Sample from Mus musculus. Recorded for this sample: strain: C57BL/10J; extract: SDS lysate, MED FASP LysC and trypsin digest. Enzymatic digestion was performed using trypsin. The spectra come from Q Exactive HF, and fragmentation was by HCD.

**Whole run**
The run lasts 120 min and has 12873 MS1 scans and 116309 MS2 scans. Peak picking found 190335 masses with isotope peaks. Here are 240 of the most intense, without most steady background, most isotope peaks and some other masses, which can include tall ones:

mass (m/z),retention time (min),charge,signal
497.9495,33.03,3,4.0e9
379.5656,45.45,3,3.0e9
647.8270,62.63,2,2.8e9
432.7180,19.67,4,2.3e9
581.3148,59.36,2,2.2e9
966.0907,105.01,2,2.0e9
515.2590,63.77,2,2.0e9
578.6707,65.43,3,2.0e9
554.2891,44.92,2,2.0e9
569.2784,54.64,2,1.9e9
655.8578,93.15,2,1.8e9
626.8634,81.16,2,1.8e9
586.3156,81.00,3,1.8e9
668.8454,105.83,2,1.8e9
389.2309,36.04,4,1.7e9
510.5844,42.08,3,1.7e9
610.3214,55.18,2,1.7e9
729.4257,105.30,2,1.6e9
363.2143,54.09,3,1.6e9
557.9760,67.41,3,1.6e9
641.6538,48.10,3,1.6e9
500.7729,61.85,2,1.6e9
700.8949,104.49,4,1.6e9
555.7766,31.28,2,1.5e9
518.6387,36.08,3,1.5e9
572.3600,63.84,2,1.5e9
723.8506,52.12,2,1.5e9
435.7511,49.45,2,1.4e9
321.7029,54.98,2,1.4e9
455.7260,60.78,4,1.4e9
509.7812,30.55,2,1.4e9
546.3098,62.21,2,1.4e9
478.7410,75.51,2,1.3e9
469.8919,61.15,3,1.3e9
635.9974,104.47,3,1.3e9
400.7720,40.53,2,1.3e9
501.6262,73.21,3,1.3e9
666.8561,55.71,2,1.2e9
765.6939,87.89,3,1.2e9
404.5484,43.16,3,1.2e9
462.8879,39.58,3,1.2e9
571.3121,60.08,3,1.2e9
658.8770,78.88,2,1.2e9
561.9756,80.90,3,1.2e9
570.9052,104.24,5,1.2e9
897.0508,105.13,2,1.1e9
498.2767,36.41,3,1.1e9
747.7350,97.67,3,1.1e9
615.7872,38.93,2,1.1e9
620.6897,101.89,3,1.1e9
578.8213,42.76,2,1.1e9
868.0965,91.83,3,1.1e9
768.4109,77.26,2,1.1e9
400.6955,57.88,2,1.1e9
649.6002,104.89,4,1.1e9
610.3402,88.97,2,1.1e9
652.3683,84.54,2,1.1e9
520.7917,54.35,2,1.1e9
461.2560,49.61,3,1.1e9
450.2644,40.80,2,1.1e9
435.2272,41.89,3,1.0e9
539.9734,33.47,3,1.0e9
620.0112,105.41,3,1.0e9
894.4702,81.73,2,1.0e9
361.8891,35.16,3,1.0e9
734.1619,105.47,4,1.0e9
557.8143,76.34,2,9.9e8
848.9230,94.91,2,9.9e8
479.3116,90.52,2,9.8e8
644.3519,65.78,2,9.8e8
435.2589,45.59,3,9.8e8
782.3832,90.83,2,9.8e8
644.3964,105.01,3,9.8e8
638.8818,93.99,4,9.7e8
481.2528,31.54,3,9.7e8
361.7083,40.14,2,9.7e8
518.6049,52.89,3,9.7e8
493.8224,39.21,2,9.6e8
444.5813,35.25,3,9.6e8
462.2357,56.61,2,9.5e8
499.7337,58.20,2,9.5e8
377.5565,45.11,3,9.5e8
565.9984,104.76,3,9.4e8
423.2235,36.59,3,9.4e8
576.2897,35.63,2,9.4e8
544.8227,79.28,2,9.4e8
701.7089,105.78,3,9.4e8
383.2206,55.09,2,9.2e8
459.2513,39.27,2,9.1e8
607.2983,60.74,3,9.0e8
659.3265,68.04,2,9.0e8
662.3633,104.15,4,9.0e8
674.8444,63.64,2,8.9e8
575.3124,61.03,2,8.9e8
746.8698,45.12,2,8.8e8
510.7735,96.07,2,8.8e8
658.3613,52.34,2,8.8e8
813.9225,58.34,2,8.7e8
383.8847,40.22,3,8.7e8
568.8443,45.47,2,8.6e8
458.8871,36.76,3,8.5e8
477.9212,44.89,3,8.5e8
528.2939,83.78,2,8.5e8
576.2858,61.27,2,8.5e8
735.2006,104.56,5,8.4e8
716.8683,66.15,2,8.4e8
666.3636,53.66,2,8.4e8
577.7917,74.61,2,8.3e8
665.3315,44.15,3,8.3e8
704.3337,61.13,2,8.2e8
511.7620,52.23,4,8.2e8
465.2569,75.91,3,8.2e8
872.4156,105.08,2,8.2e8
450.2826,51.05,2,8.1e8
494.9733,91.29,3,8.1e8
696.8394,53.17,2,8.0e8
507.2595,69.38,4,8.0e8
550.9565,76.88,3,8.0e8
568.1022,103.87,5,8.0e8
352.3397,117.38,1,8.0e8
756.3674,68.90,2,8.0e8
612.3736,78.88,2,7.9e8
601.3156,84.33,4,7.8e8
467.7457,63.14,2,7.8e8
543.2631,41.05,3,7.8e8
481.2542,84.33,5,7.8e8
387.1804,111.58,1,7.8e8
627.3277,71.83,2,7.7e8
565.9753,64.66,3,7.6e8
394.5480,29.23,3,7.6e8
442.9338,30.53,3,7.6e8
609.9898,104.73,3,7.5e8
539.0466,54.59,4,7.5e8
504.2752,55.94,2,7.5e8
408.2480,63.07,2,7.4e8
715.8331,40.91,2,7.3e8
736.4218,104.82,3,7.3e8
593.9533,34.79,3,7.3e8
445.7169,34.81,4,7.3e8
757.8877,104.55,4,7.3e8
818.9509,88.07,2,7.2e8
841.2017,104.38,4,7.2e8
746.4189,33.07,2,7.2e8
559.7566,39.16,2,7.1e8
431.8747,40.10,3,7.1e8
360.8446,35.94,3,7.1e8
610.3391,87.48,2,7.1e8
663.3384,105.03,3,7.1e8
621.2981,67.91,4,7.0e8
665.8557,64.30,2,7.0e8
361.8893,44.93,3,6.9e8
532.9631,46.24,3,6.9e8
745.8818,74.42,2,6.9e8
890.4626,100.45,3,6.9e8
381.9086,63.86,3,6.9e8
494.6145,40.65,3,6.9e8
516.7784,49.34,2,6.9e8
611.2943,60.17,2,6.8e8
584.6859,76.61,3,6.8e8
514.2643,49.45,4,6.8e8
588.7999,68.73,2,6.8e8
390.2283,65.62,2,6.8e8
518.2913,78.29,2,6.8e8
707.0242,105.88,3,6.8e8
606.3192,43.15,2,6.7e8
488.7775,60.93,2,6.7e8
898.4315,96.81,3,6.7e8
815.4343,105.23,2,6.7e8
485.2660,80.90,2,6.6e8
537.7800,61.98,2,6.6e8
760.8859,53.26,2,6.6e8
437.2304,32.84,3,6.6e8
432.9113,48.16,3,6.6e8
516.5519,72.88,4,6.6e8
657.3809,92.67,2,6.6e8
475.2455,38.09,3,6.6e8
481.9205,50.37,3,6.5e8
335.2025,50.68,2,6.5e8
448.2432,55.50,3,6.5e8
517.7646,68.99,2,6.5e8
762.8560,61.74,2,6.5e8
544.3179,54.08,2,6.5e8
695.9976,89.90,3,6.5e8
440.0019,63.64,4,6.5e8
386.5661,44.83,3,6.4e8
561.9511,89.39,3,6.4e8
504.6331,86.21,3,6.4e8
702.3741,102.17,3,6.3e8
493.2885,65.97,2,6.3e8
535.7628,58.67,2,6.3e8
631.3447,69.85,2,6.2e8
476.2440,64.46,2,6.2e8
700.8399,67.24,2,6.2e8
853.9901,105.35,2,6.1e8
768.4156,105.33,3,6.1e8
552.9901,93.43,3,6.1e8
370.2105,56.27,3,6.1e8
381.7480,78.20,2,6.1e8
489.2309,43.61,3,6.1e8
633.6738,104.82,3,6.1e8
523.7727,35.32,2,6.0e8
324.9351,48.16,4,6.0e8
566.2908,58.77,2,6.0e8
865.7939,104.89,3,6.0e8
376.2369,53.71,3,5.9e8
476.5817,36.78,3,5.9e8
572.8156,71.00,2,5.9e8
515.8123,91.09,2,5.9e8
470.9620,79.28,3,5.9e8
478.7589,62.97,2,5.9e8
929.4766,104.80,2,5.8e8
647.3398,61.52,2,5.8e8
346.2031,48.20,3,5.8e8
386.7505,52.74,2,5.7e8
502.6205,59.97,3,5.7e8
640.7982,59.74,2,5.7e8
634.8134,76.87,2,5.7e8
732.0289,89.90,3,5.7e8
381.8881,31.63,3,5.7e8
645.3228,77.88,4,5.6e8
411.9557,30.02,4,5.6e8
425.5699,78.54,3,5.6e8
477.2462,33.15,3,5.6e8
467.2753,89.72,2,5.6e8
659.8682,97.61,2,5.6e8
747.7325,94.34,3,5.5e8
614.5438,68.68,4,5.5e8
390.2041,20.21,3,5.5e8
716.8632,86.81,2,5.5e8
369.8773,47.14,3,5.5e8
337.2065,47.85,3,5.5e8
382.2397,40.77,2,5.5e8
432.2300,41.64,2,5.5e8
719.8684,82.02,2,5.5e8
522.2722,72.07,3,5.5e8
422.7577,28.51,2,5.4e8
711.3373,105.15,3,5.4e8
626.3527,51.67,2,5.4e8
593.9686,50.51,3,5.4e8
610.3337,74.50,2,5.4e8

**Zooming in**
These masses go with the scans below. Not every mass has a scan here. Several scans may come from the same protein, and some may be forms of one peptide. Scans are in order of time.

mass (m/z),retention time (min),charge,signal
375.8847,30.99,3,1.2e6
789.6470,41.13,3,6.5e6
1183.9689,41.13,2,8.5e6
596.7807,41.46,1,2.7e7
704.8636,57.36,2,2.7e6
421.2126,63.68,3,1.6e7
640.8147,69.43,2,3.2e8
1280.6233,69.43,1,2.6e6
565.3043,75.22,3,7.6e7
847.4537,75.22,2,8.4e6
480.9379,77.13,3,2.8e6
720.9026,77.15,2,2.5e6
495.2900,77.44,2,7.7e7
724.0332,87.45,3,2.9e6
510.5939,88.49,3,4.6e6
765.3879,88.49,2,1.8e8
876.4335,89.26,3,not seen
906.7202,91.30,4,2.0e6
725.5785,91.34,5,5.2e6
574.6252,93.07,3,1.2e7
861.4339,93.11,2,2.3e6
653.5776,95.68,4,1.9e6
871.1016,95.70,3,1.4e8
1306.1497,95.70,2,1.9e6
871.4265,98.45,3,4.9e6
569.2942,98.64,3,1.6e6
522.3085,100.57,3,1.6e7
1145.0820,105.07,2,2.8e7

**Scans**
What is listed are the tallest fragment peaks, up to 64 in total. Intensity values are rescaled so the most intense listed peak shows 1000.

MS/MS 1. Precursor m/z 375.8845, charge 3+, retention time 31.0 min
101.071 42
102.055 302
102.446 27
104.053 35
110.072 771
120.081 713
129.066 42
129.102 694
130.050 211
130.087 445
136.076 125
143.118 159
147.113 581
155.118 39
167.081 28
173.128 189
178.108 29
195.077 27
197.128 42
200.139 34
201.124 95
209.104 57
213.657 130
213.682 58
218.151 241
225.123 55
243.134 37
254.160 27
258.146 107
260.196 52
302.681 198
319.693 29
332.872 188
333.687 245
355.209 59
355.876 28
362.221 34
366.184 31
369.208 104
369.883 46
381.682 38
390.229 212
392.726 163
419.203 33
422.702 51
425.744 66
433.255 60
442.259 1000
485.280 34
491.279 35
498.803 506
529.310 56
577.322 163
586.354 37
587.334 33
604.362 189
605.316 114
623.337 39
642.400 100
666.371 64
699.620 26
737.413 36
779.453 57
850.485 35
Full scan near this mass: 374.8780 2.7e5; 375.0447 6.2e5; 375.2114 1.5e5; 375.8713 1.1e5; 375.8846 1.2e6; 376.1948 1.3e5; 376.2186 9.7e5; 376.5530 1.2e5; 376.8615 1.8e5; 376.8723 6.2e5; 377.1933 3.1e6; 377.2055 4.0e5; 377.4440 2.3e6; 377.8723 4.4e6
Assignment: (ac)-SIVRSSVHAK
Probability: 0.85
Other possibilities: anything else, 0.15
Source protein: Small ribosomal subunit protein uS17m (Mrps17, Q9CQE3)
Interpreted peaks: a1 = 102.055, imm(H) = 110.072, y1-H2O = 129.102, b1 = 130.050, y1-NH3 = 130.087, y1 = 147.113, y3²⁺ = 178.108, y2-H2O = 200.139, y2-NH3 = 201.124, internal HA = 209.104, y2 = 218.151, b2-H2O = 225.123, b2 = 243.134, y9³⁺ = 332.872, y3 = 355.209, prec-H2O³⁺ = 369.883, y7²⁺ = 392.726, y8-H2O²⁺ = 433.255, y8²⁺ = 442.259, y9²⁺ = 498.803

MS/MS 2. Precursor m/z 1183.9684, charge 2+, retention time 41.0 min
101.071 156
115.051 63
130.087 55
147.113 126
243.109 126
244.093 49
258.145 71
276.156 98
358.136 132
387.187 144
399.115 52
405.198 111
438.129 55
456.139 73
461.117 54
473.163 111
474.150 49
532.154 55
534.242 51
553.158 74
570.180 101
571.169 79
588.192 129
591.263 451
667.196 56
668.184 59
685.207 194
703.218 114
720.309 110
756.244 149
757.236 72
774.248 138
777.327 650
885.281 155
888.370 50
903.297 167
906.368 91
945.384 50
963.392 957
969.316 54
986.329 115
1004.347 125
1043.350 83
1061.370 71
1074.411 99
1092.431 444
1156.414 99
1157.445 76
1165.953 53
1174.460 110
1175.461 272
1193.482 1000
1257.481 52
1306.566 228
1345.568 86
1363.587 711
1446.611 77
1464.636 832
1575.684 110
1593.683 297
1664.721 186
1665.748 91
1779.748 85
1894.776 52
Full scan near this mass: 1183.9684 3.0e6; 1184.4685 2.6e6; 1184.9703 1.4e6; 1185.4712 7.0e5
Assignment: GGQDDDDAETGLTEGEGEGEEEK
Probability: 0.99
Other possibilities: none close
Source protein: Synaptotagmin-2 (Syt2, P46097)
Interpreted peaks: imm(Q) = 101.071, b2 = 115.051, y1-NH3 = 130.087, y1 = 147.113, b3 = 243.109, internal QD = 244.093, y2-H2O = 258.145, y2 = 276.156, b4 = 358.136, y3-H2O = 387.187, y3 = 405.198, b5-NH3 = 456.139, internal DDDD = 461.117, b5 = 473.163, internal QDDD = 474.150, y4 = 534.242, b6-H2O = 570.180, b6-NH3 = 571.169, b6 = 588.192, y5 = 591.263, b7-H2O = 685.207, b7 = 703.218, y6 = 720.309, b8-H2O = 756.244, b8-NH3 = 757.236, b8 = 774.248, y7 = 777.327, b9-H2O = 885.281, b9 = 903.297, y8 = 906.368, y9-H2O = 945.384, y9 = 963.392, b10-H2O = 986.329, b10 = 1004.347, b11-H2O = 1043.350, b11 = 1061.370, y10 = 1092.431, b12 = 1174.460, prec-NH3²⁺ = 1175.461, y11 = 1193.482, b13-H2O = 1257.481, y12 = 1306.566, y13-H2O = 1345.568, y13 = 1363.587, y14-H2O = 1446.611, y14 = 1464.636, y15-H2O = 1575.684, y15 = 1593.683, y16 = 1664.721, y17 = 1779.748, y18 = 1894.776

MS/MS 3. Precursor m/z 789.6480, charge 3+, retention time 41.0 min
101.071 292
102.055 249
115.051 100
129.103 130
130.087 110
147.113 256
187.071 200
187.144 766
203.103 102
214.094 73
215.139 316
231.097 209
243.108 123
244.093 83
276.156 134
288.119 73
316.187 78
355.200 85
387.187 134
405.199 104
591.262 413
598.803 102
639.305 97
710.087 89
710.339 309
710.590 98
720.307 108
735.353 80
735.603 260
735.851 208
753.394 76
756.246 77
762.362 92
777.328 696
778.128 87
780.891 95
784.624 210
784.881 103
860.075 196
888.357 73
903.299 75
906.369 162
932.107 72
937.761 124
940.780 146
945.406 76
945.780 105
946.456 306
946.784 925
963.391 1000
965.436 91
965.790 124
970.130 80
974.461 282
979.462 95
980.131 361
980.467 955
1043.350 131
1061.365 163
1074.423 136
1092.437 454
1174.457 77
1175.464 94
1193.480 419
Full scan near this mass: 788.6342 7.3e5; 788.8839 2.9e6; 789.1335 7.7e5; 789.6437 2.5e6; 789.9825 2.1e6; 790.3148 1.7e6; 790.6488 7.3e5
Same neutral mass as scan 2, at another charge and at about the same time. The peaks in common include scan 2's y3, y5, y6, y7, y8, y9, y10 and y11.
Assignment: GGQDDDDAETGLTEGEGEGEEEK
Probability: 0.99
Other possibilities: none close
Source protein: Synaptotagmin-2 (Syt2, P46097)
Interpreted peaks: imm(Q) = 101.071, imm(E) = 102.055, b2 = 115.051, y1-H2O = 129.103, y1-NH3 = 130.087, y1 = 147.113, y3²⁺ = 203.103, b3 = 243.108, internal GEG = 244.093, y2 = 276.156, internal ETG = 288.119, y3-H2O = 387.187, y3 = 405.199, y5 = 591.262, y6 = 720.307, b8-H2O = 756.246, y7 = 777.328, y8-H2O = 888.357, b9 = 903.299, y8 = 906.369, y9 = 963.391, b11-H2O = 1043.350, b11 = 1061.365, y10-H2O = 1074.423, y10 = 1092.437, b12 = 1174.457, y11-H2O = 1175.464, y11 = 1193.480

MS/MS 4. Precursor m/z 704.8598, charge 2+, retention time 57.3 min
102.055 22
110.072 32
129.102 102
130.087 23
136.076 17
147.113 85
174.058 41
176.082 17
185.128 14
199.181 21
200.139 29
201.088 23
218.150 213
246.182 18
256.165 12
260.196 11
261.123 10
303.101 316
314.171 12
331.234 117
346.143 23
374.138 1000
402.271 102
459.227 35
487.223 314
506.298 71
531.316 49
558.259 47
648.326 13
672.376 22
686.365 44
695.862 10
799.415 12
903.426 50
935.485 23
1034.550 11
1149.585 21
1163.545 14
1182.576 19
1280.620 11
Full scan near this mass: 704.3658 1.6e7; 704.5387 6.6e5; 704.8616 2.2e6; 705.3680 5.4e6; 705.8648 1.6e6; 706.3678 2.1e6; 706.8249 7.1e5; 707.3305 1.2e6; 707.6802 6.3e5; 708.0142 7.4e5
Assignment: KMDVGGLSDPYVK
Probability: 0.90
Other possibilities: none close
Source protein: Synaptotagmin-2 (Syt2, P46097) (or a close relative)
Interpreted peaks: y1-H2O = 129.102, y1-NH3 = 130.087, imm(Y) = 136.076, y1 = 147.113, y2 = 246.182, y4 = 506.298, prec-H2O²⁺ = 695.862, b9 = 903.426, y9 = 935.485, y10 = 1034.550, y11 = 1149.585, b11 = 1163.545, y12 = 1280.620

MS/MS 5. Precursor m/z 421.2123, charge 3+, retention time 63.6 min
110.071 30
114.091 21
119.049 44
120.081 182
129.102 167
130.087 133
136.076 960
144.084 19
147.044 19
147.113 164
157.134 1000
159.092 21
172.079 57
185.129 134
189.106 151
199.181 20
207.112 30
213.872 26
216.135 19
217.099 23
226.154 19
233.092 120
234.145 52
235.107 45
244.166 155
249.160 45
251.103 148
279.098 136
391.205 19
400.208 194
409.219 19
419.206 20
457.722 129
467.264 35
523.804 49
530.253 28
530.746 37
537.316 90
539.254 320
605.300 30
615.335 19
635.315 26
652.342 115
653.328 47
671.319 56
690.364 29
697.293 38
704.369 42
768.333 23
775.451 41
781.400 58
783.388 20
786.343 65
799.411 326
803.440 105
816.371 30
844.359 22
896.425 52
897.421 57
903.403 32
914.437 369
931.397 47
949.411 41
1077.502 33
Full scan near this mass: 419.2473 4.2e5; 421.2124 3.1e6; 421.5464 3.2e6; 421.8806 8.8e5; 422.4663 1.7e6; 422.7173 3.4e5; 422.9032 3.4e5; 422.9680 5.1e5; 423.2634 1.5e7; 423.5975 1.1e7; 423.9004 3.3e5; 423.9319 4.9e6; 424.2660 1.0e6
Assignment: AIYDFDRFSK
Probability: 0.99
Other possibilities: none close
Source protein: Synaptotagmin-2 (Syt2, P46097)
Interpreted peaks: imm(F) = 120.081, y1-H2O = 129.102, y1-NH3 = 130.087, imm(Y) = 136.076, y1 = 147.113, a2 = 157.134, b2 = 185.129, internal FS-CO = 207.112, y2-H2O = 216.135, internal FS-H2O = 217.099, y2 = 234.145, internal FS = 235.107, internal YD-CO = 251.103, internal YD = 279.098, y6-H2O²⁺ = 391.205, y6²⁺ = 400.208, internal FDR = 419.206, y7²⁺ = 457.722, y8-H2O²⁺ = 530.253, y8-NH3²⁺ = 530.746, y4 = 537.316, y8²⁺ = 539.254, y5-NH3 = 635.315, y5 = 652.342, y6-H2O = 781.400, y6 = 799.411, y7-H2O = 896.425, y7-H2O+i = 897.421, y7 = 914.437, y8 = 1077.502

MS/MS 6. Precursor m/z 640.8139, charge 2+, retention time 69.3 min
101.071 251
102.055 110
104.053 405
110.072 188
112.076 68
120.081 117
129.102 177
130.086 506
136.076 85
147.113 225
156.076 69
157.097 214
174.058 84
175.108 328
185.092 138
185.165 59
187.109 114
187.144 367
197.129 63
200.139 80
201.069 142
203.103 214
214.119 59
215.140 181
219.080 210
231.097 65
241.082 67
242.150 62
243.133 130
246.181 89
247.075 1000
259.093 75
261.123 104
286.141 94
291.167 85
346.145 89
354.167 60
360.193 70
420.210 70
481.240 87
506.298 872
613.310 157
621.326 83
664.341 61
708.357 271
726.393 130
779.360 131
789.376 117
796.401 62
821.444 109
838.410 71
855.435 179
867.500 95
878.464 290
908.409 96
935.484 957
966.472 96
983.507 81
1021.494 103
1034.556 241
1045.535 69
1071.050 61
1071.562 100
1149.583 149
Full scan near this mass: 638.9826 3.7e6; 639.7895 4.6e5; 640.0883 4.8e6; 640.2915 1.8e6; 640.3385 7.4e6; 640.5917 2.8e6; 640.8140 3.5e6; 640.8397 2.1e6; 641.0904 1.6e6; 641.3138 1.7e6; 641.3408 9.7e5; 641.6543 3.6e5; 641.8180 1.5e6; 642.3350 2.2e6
Relative to scan 4, this peptide measures about 128.09 Da lighter. The peaks in common include scan 4's y1, y2, y4, y9, y10 and y11.
Assignment: MDVGGLSDPYVK
Probability: 0.99
Other possibilities: none close
Source protein: Synaptotagmin-2 (Syt2, P46097) (or a close relative)
Interpreted peaks: imm(M) = 104.053, y1-H2O = 129.102, y1-NH3 = 130.086, imm(Y) = 136.076, y1 = 147.113, internal VG = 157.097, internal VGG = 214.119, a2 = 219.080, y2 = 246.181, b2 = 247.075, internal PY = 261.123, b3 = 346.145, internal PYV = 360.193, y4 = 506.298, y5 = 621.326, y6 = 708.357, y7 = 821.444, y8 = 878.464, y9 = 935.484, y10 = 1034.556, y11 = 1149.583

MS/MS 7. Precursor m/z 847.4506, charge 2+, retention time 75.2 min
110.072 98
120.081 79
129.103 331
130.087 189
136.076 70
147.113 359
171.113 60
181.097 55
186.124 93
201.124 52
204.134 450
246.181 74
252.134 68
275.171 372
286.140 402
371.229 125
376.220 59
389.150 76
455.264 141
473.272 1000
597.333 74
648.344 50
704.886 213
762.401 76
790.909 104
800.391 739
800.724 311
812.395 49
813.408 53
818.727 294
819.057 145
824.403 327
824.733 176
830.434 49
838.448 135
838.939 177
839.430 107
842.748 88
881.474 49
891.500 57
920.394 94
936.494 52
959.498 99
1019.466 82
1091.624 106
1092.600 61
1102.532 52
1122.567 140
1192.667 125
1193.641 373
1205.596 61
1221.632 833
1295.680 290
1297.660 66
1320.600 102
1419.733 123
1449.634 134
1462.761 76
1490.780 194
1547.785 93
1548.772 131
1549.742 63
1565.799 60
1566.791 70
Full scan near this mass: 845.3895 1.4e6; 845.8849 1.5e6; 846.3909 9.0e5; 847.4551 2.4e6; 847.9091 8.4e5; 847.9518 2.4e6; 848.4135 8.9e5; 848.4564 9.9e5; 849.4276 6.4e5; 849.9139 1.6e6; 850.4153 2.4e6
Assignment: LGDICTSLRYVPTAGK
Probability: 0.99
Other possibilities: none close
Source protein: Synaptotagmin-2 (Syt2, P46097)
Interpreted peaks: y1-H2O = 129.103, y1-NH3 = 130.087, imm(Y) = 136.076, y1 = 147.113, b2 = 171.113, y2-H2O = 186.124, internal SL = 201.124, y2 = 204.134, y3 = 275.171, b3 = 286.140, y4 = 376.220, internal GDIC = 389.150, y5-H2O = 455.264, y5 = 473.272, y12²⁺ = 648.344, y13²⁺ = 704.886, y14²⁺ = 762.401, y15²⁺ = 790.909, prec-H2O²⁺ = 838.448, prec-NH3²⁺ = 838.939, y8 = 891.500, b9 = 959.498, y10 = 1091.624, b10 = 1122.567, y11 = 1192.667, a11 = 1193.641, b11 = 1221.632, y12 = 1295.680, b13 = 1419.733, b14 = 1490.780, b15 = 1547.785

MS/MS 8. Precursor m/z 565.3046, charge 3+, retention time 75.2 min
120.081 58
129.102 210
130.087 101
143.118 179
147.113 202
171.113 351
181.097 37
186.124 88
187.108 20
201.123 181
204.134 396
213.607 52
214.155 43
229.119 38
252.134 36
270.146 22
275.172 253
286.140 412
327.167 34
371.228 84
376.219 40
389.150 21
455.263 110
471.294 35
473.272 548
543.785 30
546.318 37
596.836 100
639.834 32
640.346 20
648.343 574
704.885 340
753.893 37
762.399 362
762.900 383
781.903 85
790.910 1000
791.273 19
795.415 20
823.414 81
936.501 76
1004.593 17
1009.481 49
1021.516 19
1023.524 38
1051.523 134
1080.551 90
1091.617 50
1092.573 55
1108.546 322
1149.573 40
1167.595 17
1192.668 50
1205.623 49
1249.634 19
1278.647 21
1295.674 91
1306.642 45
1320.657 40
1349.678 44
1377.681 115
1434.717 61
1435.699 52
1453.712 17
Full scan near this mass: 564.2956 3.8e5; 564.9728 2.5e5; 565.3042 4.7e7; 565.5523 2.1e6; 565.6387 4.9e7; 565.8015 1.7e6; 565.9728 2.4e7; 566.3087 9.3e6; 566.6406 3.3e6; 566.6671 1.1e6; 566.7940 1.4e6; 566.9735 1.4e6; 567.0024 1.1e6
Same neutral mass as scan 7, in a different charge state and at about the same time. Recurring here: scan 7's y5, y10, y11, y12, y12²⁺, y13²⁺, y14²⁺ and y15²⁺.
Assignment: LGDICTSLRYVPTAGK
Probability: 0.99
Other possibilities: none close
Source protein: Synaptotagmin-2 (Syt2, P46097)
Interpreted peaks: y1-H2O = 129.102, y1-NH3 = 130.087, a2 = 143.118, y1 = 147.113, b2 = 171.113, y2-H2O = 186.124, y2-NH3 = 187.108, internal SL = 201.123, y2 = 204.134, internal DI = 229.119, internal PTA-H2O = 252.134, internal PTA = 270.146, y3 = 275.172, b3 = 286.140, internal PTAG = 327.167, y4 = 376.219, internal GDIC = 389.150, y5-H2O = 455.263, y5 = 473.272, y10²⁺ = 546.318, y11²⁺ = 596.836, y12-NH3²⁺ = 639.834, y12²⁺ = 648.343, y13²⁺ = 704.885, y14²⁺ = 762.399, y14²⁺+i = 762.900, y15-H2O²⁺ = 781.903, y15²⁺ = 790.910, y9 = 1004.593, y10 = 1091.617, y11 = 1192.668, y12-NH3 = 1278.647, y12 = 1295.674

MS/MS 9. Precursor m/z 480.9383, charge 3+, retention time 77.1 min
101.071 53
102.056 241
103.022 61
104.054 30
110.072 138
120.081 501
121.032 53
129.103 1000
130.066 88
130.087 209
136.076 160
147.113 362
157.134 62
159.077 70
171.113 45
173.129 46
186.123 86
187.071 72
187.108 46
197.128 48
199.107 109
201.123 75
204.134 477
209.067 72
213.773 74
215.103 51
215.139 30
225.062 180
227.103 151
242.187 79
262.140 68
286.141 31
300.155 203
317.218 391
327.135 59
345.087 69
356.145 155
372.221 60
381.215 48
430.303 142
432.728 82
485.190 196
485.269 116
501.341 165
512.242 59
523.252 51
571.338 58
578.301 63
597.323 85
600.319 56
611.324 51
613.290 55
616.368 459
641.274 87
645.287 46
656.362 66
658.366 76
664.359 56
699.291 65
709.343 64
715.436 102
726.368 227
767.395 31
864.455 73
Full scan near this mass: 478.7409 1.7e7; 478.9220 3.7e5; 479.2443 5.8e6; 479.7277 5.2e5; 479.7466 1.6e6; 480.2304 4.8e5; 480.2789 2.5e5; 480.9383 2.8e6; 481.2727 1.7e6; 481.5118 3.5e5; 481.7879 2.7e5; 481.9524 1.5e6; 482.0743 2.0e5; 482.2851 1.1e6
Assignment: LKPEEEVDALLGK
Probability: 0.99
Other possibilities: none close
Source protein: Synaptotagmin-2 (Syt2, P46097)
Interpreted peaks: imm(E) = 102.056, y1-H2O = 129.103, y1-NH3 = 130.087, y1 = 147.113, y2-H2O = 186.123, y2-NH3 = 187.108, y2 = 204.134, b2 = 242.187, internal VDA = 286.141, internal DAL = 300.155, y3 = 317.218, internal PEE = 356.145, y4 = 430.303, internal PEEE = 485.190, y5 = 501.341, b5 = 597.323, y6 = 616.368, y12²⁺ = 664.359, b6-NH3 = 709.343, y7 = 715.436, b6 = 726.368

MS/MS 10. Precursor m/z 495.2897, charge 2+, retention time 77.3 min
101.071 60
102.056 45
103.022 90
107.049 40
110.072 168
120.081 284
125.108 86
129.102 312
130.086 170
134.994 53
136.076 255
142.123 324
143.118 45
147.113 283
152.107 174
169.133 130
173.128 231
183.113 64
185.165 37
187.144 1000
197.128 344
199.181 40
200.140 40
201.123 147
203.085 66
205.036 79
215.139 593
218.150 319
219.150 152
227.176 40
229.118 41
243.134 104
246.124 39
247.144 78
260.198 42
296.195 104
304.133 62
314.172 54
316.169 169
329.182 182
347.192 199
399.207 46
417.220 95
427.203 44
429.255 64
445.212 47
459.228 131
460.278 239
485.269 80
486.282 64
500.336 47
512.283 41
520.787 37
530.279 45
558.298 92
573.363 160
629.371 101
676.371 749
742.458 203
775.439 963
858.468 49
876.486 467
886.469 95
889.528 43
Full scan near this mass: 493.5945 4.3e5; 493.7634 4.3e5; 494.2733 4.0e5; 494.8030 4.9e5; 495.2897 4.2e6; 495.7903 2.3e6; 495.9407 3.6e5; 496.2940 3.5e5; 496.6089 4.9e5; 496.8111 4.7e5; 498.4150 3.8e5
Assignment: LTVCILEAK
Probability: 0.99
Other possibilities: none close
Source protein: Synaptotagmin-2 (Syt2, P46097)
Interpreted peaks: imm(E) = 102.056, y1-H2O = 129.102, y1-NH3 = 130.086, y1 = 147.113, a2 = 187.144, b2-H2O = 197.128, internal IL-CO = 199.181, y2-H2O = 200.140, y2-NH3 = 201.123, internal VC = 203.085, b2 = 215.139, y2 = 218.150, internal IL = 227.176, internal LE = 243.134, b3-H2O = 296.195, internal TVC = 304.133, internal LEA = 314.172, internal VCI = 316.169, y3-H2O = 329.182, y3 = 347.192, b4-H2O = 399.207, b4 = 417.220, internal VCIL = 429.255, internal CILE = 459.228, y4 = 460.278, prec-H2O²⁺ = 486.282, y5 = 573.363, y6 = 676.371, y7 = 775.439, y8-H2O = 858.468, y8 = 876.486

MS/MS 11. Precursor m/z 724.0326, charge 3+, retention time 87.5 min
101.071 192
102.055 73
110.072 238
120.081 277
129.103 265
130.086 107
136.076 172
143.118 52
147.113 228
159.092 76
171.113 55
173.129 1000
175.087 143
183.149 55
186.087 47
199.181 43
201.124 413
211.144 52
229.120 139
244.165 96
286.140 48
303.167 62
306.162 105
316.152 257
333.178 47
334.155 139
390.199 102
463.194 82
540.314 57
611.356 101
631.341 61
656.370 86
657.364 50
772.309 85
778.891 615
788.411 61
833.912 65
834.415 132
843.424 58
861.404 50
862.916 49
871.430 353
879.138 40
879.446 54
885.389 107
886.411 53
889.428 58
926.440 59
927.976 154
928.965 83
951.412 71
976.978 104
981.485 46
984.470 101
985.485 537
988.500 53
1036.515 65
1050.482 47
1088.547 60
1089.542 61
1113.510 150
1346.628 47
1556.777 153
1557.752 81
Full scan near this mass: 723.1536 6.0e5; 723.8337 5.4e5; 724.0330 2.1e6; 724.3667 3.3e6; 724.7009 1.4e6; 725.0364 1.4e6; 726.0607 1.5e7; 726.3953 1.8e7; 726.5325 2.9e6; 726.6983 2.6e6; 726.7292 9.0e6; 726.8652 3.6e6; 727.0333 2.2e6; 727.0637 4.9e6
Assignment: TVDLGQPIEEWRDLQGGEK
Probability: 0.99
Other possibilities: none close
Source protein: Synaptotagmin-2 (Syt2, P46097)
Interpreted peaks: imm(Q) = 101.071, imm(E) = 102.055, y1-H2O = 129.103, y1-NH3 = 130.086, internal LG-CO = 143.118, y1 = 147.113, imm(W) = 159.092, internal LG = 171.113, a2 = 173.129, internal PI-CO = 183.149, internal GQ = 186.087, b2 = 201.124, internal PI = 211.144, internal DL = 229.120, internal DLG = 286.140, b3 = 316.152, y3 = 333.178, y4 = 390.199, y6 = 631.341, y13²⁺ = 778.891, y14-H2O²⁺ = 833.912, y15-NH3²⁺ = 862.916, y15²⁺ = 871.430, y16²⁺ = 927.976, y17-NH3²⁺ = 976.978, y17²⁺ = 985.485, y9 = 1088.547, y9+i = 1089.542, y11 = 1346.628, y13 = 1556.777

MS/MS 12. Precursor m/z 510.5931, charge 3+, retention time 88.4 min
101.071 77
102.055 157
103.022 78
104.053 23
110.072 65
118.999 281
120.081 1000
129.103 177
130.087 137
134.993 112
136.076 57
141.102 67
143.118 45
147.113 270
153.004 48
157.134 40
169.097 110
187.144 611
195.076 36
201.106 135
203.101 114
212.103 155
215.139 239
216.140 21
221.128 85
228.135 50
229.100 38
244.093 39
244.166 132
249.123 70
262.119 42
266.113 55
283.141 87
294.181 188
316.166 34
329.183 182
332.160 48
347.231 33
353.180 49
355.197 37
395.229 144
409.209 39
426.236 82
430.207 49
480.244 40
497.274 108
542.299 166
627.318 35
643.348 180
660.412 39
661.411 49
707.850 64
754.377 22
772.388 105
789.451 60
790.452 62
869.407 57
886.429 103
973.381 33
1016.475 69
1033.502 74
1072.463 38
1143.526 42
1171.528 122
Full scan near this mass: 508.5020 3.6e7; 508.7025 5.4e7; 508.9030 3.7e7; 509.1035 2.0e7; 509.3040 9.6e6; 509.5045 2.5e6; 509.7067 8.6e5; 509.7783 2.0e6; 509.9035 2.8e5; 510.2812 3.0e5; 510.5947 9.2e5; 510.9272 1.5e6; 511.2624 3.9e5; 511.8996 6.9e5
Assignment: TLNPAFNETFTFK
Probability: 0.99
Other possibilities: none close
Source protein: Synaptotagmin-2 (Syt2, P46097)
Interpreted peaks: imm(E) = 102.055, imm(F) = 120.081, y1-H2O = 129.103, y1-NH3 = 130.087, internal PA-CO = 141.102, y1 = 147.113, internal PA = 169.097, a2 = 187.144, internal NP = 212.103, b2 = 215.139, internal TF-CO = 221.128, internal LN = 228.135, internal NE = 244.093, internal TF = 249.123, internal FN = 262.119, internal NPA = 283.141, y2 = 294.181, internal PAF = 316.166, b3 = 329.183, y3 = 395.229, b4-NH3 = 409.209, b4 = 426.236, internal NPAF = 430.207, b5-NH3 = 480.244, b5 = 497.274, y4 = 542.299, b6-NH3 = 627.318, y5 = 643.348, y6-H2O = 754.377, y6 = 772.388, y7 = 886.429, y8-NH3 = 1016.475, y8 = 1033.502

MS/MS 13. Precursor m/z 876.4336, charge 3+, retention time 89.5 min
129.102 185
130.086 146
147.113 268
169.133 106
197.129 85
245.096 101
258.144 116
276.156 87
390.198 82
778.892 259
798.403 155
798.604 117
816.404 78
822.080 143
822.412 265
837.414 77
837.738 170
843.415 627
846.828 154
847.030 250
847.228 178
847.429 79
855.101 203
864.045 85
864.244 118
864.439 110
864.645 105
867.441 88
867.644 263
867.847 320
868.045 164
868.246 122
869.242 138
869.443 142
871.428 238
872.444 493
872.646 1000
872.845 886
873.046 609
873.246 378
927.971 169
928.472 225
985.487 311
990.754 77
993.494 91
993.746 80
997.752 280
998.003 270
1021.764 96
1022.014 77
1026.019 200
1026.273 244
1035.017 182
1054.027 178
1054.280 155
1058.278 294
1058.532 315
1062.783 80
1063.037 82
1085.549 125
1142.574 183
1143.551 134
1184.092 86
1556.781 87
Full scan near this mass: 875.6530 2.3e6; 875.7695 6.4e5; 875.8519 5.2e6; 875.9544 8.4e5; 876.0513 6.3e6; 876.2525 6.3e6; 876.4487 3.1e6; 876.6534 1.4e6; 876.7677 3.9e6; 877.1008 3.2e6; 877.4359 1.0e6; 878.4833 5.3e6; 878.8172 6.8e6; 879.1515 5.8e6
Compared with scan 11, this peptide measures about 457.20 Da heavier. The peaks in common include scan 11's y1, y4, y13, y13²⁺, y15²⁺, y16²⁺ and y17²⁺.
Assignment: VPM(ox)NTVDLGQPIEEWRDLQGGEK
Probability: 0.99
Other possibilities: none close
Source protein: Synaptotagmin-2 (Syt2, P46097)
Interpreted peaks: y1-H2O = 129.102, y1-NH3 = 130.086, y1 = 147.113, a2 = 169.133, b2 = 197.129, y2-H2O = 258.144, y2 = 276.156, y4 = 390.198, y13²⁺ = 778.892, y22³⁺ = 843.415, prec-CH4SO³⁺ = 855.101, y15²⁺ = 871.428, y16²⁺ = 927.971, y16²⁺+i = 928.472, y17²⁺ = 985.487, y18-H2O²⁺ = 1026.019, y18²⁺ = 1035.017, y19²⁺ = 1085.549, y20²⁺ = 1142.574, y13 = 1556.781

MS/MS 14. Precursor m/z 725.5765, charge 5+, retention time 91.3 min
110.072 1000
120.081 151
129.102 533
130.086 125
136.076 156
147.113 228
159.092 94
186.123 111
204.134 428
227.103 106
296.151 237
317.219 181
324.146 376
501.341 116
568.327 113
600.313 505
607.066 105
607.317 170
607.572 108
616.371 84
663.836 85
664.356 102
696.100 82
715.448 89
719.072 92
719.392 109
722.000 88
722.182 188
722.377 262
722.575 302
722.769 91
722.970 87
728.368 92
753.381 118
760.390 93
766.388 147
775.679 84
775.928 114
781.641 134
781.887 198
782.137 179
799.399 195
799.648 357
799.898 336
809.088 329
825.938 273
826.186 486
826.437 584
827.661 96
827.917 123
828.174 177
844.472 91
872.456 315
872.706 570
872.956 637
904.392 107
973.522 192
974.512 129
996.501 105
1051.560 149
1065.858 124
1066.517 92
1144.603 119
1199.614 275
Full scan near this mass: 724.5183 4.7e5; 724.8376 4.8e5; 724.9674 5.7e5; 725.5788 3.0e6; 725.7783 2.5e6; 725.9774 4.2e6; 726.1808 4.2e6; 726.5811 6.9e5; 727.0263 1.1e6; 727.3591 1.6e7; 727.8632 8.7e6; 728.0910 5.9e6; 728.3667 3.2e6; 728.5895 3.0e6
Relative to scan 9, the neutral mass is about 2183.05 Da heavier. The peaks in common include scan 9's y1, y2, y3, y5, y6 and y12²⁺.
Assignment: HWSDMLANPRRPIAQWHSLKPEEEVDALLGK
Probability: 0.90
Other possibilities: none close
Source protein: Synaptotagmin-2 (Syt2, P46097)
Interpreted peaks: imm(H) = 110.072, y1-H2O = 129.102, y1-NH3 = 130.086, y1 = 147.113, imm(W) = 159.092, y2-H2O = 186.123, y2 = 204.134, a2 = 296.151, y3 = 317.219, b2 = 324.146, y5 = 501.341, y11²⁺ = 600.313, y6 = 616.371, y12²⁺ = 664.356, b19³⁺ = 766.388, b20³⁺ = 809.088, y8 = 844.472, y9 = 973.522, y11 = 1199.614

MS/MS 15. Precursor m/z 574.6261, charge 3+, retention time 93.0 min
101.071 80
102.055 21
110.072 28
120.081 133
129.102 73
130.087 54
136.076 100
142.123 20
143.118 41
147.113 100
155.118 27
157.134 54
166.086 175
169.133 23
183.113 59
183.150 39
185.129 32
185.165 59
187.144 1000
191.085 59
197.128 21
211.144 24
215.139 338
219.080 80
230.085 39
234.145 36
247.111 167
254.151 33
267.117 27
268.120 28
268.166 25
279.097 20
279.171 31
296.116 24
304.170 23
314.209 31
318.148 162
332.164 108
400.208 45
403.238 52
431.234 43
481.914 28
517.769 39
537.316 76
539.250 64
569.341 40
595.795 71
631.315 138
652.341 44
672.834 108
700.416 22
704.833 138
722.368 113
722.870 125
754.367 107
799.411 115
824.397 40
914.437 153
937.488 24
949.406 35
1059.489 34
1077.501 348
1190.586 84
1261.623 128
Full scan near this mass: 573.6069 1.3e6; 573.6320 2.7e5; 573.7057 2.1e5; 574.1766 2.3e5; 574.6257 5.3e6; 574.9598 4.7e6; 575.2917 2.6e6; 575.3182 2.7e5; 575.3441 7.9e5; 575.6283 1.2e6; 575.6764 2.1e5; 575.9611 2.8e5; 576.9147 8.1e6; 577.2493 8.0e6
Compared with scan 5, the neutral mass is about 460.24 Da heavier. Recurring here: that scan's y2, y4, y5, y6, y6²⁺, y7, y8 and y8²⁺.
Assignment: TLVM(ox)AIYDFDRFSK
Probability: 0.99
Other possibilities: none close
Source protein: Synaptotagmin-2 (Syt2, P46097)
Interpreted peaks: imm(F) = 120.081, y1-H2O = 129.102, y1-NH3 = 130.087, imm(Y) = 136.076, y1 = 147.113, internal AI-CO = 157.134, internal AI = 185.129, a2 = 187.144, internal M(ox)A-CO = 191.085, b2-H2O = 197.128, b2 = 215.139, internal M(ox)A = 219.080, y2 = 234.145, internal VM(ox) = 247.111, internal YD = 279.097, b3 = 314.209, internal VM(ox)A = 318.148, internal M(ox)AI = 332.164, y6²⁺ = 400.208, internal LVM(ox)A = 431.234, y4 = 537.316, y8²⁺ = 539.250, y9²⁺ = 595.795, y10²⁺ = 631.315, y5 = 652.341, y11-CH4SO²⁺ = 672.834, y11²⁺ = 704.833, y12-CH4SO²⁺ = 722.368, y12-CH4SO²⁺+i = 722.870, y12²⁺ = 754.367, y6 = 799.411, y7 = 914.437, y8-H2O = 1059.489, y8 = 1077.501, y9 = 1190.586, y10 = 1261.623

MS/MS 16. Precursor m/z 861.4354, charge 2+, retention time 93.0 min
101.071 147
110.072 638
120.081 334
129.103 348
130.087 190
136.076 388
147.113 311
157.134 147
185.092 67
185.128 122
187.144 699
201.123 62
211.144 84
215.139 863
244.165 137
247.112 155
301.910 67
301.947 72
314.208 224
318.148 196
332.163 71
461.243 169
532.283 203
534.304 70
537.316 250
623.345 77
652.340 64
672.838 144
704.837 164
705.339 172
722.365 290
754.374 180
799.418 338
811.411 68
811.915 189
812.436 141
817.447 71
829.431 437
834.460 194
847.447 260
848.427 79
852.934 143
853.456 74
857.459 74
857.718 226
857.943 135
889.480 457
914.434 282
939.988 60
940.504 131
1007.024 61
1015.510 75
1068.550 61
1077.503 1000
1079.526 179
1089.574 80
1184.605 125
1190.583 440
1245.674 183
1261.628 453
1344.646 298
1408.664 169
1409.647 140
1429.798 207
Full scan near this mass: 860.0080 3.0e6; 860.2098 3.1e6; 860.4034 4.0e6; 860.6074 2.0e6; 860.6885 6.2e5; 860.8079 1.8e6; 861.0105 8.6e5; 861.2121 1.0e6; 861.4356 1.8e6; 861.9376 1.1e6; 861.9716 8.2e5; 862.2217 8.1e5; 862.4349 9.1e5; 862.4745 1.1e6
Same neutral mass as scan 15, at another charge and at about the same time. Shared peaks include that scan's y5, y6, y7, y8, y9, y10, y11²⁺ and y12²⁺.
Assignment: TLVM(ox)AIYDFDRFSK
Probability: 0.99
Other possibilities: none close
Source protein: Synaptotagmin-2 (Syt2, P46097)
Interpreted peaks: imm(F) = 120.081, y1-H2O = 129.103, y1-NH3 = 130.087, imm(Y) = 136.076, y1 = 147.113, internal AI-CO = 157.134, internal AI = 185.128, a2 = 187.144, b2 = 215.139, internal VM(ox) = 247.112, b3 = 314.208, internal VM(ox)A = 318.148, internal M(ox)AI = 332.163, b4 = 461.243, b5 = 532.283, y4 = 537.316, y5 = 652.340, y11-CH4SO²⁺ = 672.838, y11²⁺ = 704.837, y11²⁺+i = 705.339, y12-CH4SO²⁺ = 722.365, y12²⁺ = 754.374, y6 = 799.418, prec-CH4SO²⁺ = 829.431, prec-NH3²⁺ = 852.934, y7 = 914.434, y8 = 1077.503, y9 = 1190.583, y10 = 1261.628, y11 = 1408.664

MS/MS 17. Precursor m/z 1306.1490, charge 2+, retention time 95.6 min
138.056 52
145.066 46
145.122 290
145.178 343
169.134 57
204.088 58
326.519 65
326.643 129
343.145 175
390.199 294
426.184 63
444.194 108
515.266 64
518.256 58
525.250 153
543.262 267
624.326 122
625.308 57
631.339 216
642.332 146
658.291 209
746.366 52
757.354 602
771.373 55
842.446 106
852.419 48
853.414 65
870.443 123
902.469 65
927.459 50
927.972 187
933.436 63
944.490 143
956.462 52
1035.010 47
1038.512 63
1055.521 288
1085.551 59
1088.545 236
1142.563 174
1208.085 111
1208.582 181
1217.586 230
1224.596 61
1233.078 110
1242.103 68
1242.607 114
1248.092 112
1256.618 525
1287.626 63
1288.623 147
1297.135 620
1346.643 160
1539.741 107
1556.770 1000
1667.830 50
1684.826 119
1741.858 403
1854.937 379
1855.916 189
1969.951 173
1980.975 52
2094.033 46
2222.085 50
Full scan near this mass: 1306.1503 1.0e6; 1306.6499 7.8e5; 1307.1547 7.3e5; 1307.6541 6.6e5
Compared with scan 13, this peptide measures about 16.00 Da lighter. Recurring here: that scan's y4, y13, y16²⁺, y18²⁺, y19²⁺ and y20²⁺.
Assignment: VPMNTVDLGQPIEEWRDLQGGEK
Probability: 0.99
Other possibilities: none close
Source protein: Synaptotagmin-2 (Syt2, P46097)
Interpreted peaks: a2 = 169.134, internal PMN = 343.145, y4 = 390.199, internal PMNT = 444.194, a5 = 515.266, y5 = 518.256, b5-H2O = 525.250, b5 = 543.262, b6-H2O = 624.326, b6-NH3 = 625.308, y6 = 631.339, b6 = 642.332, internal PMNTVD = 658.291, y7 = 746.366, b7 = 757.354, a8 = 842.446, b8-H2O = 852.419, b8-NH3 = 853.414, b8 = 870.443, y8 = 902.469, b9 = 927.459, y16²⁺ = 927.972, y18²⁺ = 1035.010, b10 = 1055.521, y19²⁺ = 1085.551, y9 = 1088.545, y20²⁺ = 1142.563, y21²⁺ = 1208.085, y21²⁺+i = 1208.582, y10 = 1217.586, b22-NH3²⁺ = 1224.596, b22²⁺ = 1233.078, y22-NH3²⁺ = 1248.092, y22²⁺ = 1256.618, prec-H2O²⁺ = 1297.135, y11 = 1346.643, y13-NH3 = 1539.741, y13 = 1556.770, y14-NH3 = 1667.830, y14 = 1684.826, y15 = 1741.858, y16 = 1854.937, y17 = 1969.951, b17 = 1980.975, b18 = 2094.033, b19 = 2222.085

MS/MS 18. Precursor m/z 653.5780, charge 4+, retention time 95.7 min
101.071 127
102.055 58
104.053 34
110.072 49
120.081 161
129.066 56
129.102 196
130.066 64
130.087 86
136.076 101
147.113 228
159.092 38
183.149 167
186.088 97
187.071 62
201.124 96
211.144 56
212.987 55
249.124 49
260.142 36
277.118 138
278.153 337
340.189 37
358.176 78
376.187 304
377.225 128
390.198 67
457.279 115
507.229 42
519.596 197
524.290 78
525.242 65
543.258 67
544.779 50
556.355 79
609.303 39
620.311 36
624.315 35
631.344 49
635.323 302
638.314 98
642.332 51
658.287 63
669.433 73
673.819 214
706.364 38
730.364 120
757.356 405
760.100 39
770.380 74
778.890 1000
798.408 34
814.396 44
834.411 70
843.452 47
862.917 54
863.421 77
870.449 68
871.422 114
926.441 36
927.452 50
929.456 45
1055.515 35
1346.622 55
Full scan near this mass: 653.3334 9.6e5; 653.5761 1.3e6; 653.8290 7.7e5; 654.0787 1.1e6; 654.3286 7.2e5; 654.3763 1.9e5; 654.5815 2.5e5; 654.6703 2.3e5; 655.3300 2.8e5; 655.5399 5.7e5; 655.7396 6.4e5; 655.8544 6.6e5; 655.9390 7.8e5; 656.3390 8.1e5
Same neutral mass as scan 17, at another charge and at about the same time. Shared peaks include that scan's b6, b7, b8, b9, b10, y4, y6 and y11.
Assignment: VPMNTVDLGQPIEEWRDLQGGEK
Probability: 0.99
Other possibilities: none close
Source protein: Synaptotagmin-2 (Syt2, P46097)
Interpreted peaks: imm(Q) = 101.071, imm(E) = 102.055, imm(M) = 104.053, y1-H2O = 129.102, y2-NH3²⁺ = 130.066, y1-NH3 = 130.087, y1 = 147.113, imm(W) = 159.092, internal PI-CO = 183.149, internal GQ = 186.088, internal GE = 187.071, internal TV = 201.124, internal PI = 211.144, internal PIE = 340.189, y4 = 390.198, y13³⁺ = 519.596, b5-H2O = 525.242, b5 = 543.258, y9²⁺ = 544.779, y10²⁺ = 609.303, b6-H2O = 624.315, y6 = 631.344, b6 = 642.332, internal PMNTVD = 658.287, y11²⁺ = 673.819, y12²⁺ = 730.364, b7 = 757.356, y13-NH3²⁺ = 770.380, y13²⁺ = 778.890, y14-NH3²⁺ = 834.411, y15-NH3²⁺ = 862.917, y15-NH3²⁺+i = 863.421, b8 = 870.449, y15²⁺ = 871.422, b9 = 927.452, b10 = 1055.515, y11 = 1346.622

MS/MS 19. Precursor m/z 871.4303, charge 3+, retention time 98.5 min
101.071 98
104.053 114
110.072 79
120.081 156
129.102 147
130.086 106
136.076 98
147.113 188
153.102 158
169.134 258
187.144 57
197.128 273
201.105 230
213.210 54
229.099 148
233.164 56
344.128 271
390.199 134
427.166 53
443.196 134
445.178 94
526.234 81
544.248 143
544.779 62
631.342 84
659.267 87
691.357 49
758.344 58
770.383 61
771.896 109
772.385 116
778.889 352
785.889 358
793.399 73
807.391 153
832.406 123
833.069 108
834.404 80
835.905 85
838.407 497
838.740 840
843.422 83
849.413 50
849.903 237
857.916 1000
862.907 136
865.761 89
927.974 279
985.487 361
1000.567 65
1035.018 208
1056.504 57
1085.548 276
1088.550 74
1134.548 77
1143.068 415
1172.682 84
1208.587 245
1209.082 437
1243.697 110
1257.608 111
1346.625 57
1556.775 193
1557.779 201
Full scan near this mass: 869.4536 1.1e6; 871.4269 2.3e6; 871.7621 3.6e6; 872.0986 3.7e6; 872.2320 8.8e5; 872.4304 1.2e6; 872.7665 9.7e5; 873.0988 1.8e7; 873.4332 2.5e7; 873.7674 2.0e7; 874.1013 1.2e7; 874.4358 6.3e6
Against scan 17, this peptide measures about 0.99 Da heavier. Shared peaks include that scan's y4, y6, y9, y11, y13, y16²⁺, y18²⁺ and y19²⁺. Shifted by that mass, divided by the ion's charge: that scan's b5 to 544.248, b7 to 758.344, b10 to 1056.504, y20²⁺ to 1143.068, y21²⁺ to 1208.587.
Assignment: VPMN(deam)TVDLGQPIEEWRDLQGGEK
Probability: 0.99
Other possibilities: none close
Source protein: Synaptotagmin-2 (Syt2, P46097)
Interpreted peaks: imm(Q) = 101.071, imm(M) = 104.053, y1-H2O = 129.102, y1-NH3 = 130.086, y1 = 147.113, a2 = 169.134, b2 = 197.128, internal PM-CO = 201.105, internal PM = 229.099, internal PMN(deam) = 344.128, y4 = 390.199, b4 = 443.196, internal PMN(deam)T = 445.178, b5-H2O = 526.234, b5 = 544.248, y9²⁺ = 544.779, y6 = 631.342, internal PMN(deam)TVD = 659.267, b7 = 758.344, y13-NH3²⁺ = 770.383, y13²⁺ = 778.889, y14-NH3²⁺ = 834.404, y22³⁺ = 838.407, y22³⁺+i = 838.740, prec-NH3³⁺ = 865.761, y16²⁺ = 927.974, y17²⁺ = 985.487, y18²⁺ = 1035.018, b10 = 1056.504, y19²⁺ = 1085.548, y9 = 1088.550, y20-NH3²⁺ = 1134.548, y20²⁺ = 1143.068, y21²⁺ = 1208.587, y21²⁺+i = 1209.082, y11 = 1346.625, y13 = 1556.775, y13+i = 1557.779

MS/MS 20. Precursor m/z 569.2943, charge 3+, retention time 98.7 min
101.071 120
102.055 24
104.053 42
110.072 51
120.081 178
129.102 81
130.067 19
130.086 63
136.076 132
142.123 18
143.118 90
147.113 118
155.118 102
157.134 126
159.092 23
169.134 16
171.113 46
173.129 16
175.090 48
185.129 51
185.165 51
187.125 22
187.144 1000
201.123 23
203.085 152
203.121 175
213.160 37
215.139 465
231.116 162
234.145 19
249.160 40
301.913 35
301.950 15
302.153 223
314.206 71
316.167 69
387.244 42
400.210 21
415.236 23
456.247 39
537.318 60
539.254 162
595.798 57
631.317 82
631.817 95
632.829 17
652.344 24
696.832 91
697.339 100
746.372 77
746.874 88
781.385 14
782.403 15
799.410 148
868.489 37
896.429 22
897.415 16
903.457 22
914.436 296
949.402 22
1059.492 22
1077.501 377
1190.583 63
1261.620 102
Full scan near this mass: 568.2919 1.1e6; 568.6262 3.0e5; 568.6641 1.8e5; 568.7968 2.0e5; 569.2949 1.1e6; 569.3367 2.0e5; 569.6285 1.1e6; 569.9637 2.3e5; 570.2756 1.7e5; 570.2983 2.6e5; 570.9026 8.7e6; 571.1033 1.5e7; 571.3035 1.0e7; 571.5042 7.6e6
Compared with scan 16, this peptide measures about 16.00 Da lighter. The peaks in common include that scan's y1, y4, y5, y6, y7, y8, y9 and y10. Moved by the same mass, divided by the ion's charge: that scan's y11²⁺ to 696.832, y12²⁺ to 746.372.
Assignment: TLVMAIYDFDRFSK
Probability: 0.99
Other possibilities: none close
Source protein: Synaptotagmin-2 (Syt2, P46097)
Interpreted peaks: imm(M) = 104.053, imm(F) = 120.081, y1-H2O = 129.102, y1-NH3 = 130.086, imm(Y) = 136.076, y1 = 147.113, internal AI-CO = 157.134, internal MA-CO = 175.090, internal AI = 185.129, internal LV-CO = 185.165, a2 = 187.144, internal MA = 203.085, internal VM-CO = 203.121, internal LV = 213.160, b2 = 215.139, internal VM = 231.116, y2 = 234.145, internal VMA = 302.153, b3 = 314.206, internal MAI = 316.167, y6²⁺ = 400.210, internal LVMA = 415.236, y4 = 537.318, y8²⁺ = 539.254, y9²⁺ = 595.798, y10²⁺ = 631.317, y10²⁺+i = 631.817, y5 = 652.344, y11²⁺ = 696.832, y11²⁺+i = 697.339, y12²⁺ = 746.372, y12²⁺+i = 746.874, y6 = 799.410, y7-H2O = 896.429, y7-NH3 = 897.415, y7 = 914.436, y8-H2O = 1059.492, y8 = 1077.501, y9 = 1190.583, y10 = 1261.620

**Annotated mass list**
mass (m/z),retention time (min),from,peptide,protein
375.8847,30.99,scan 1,(ac)-SIVRSSVHAK,Mrps17
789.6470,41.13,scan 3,GGQDDDDAETGLTEGEGEGEEEK,Syt2
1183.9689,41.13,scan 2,GGQDDDDAETGLTEGEGEGEEEK,Syt2
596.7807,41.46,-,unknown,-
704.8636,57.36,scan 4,KMDVGGLSDPYVK,Syt2 (or a close relative)
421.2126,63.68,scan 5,AIYDFDRFSK,Syt2
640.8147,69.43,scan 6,MDVGGLSDPYVK,Syt2 (or a close relative)
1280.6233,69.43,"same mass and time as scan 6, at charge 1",MDVGGLSDPYVK,Syt2 (or a close relative)
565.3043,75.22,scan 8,LGDICTSLRYVPTAGK,Syt2
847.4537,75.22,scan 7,LGDICTSLRYVPTAGK,Syt2
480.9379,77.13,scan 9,LKPEEEVDALLGK,Syt2
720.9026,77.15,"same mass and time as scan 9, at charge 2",LKPEEEVDALLGK,Syt2
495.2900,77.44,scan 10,LTVCILEAK,Syt2
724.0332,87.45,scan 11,TVDLGQPIEEWRDLQGGEK,Syt2
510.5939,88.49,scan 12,TLNPAFNETFTFK,Syt2
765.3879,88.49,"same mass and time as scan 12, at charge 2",TLNPAFNETFTFK,Syt2
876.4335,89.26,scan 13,VPM(ox)NTVDLGQPIEEWRDLQGGEK,Syt2
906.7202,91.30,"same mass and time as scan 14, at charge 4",HWSDMLANPRRPIAQWHSLKPEEEVDALLGK,Syt2
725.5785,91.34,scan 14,HWSDMLANPRRPIAQWHSLKPEEEVDALLGK,Syt2
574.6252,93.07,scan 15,TLVM(ox)AIYDFDRFSK,Syt2
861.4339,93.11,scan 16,TLVM(ox)AIYDFDRFSK,Syt2
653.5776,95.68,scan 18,VPMNTVDLGQPIEEWRDLQGGEK,Syt2
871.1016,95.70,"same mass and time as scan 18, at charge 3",VPMNTVDLGQPIEEWRDLQGGEK,Syt2
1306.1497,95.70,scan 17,VPMNTVDLGQPIEEWRDLQGGEK,Syt2
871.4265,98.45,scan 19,VPMN(deam)TVDLGQPIEEWRDLQGGEK,Syt2
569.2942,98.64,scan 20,TLVMAIYDFDRFSK,Syt2
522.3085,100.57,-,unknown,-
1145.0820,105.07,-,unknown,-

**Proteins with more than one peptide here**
- Scans 2, 3, 4, 5, 6, 7, 8, 9, 10, 11, 12, 13, 14, 15, 16, 17, 18, 19 and 20: 12 peptides of Synaptotagmin-2 (Syt2, P46097). These scans cover residues 116-138, 202-214, 224-237, 246-268, 274-298, 302-314 and 390-420 of its 422 residues. 2 of the peptides could also come from a close relative.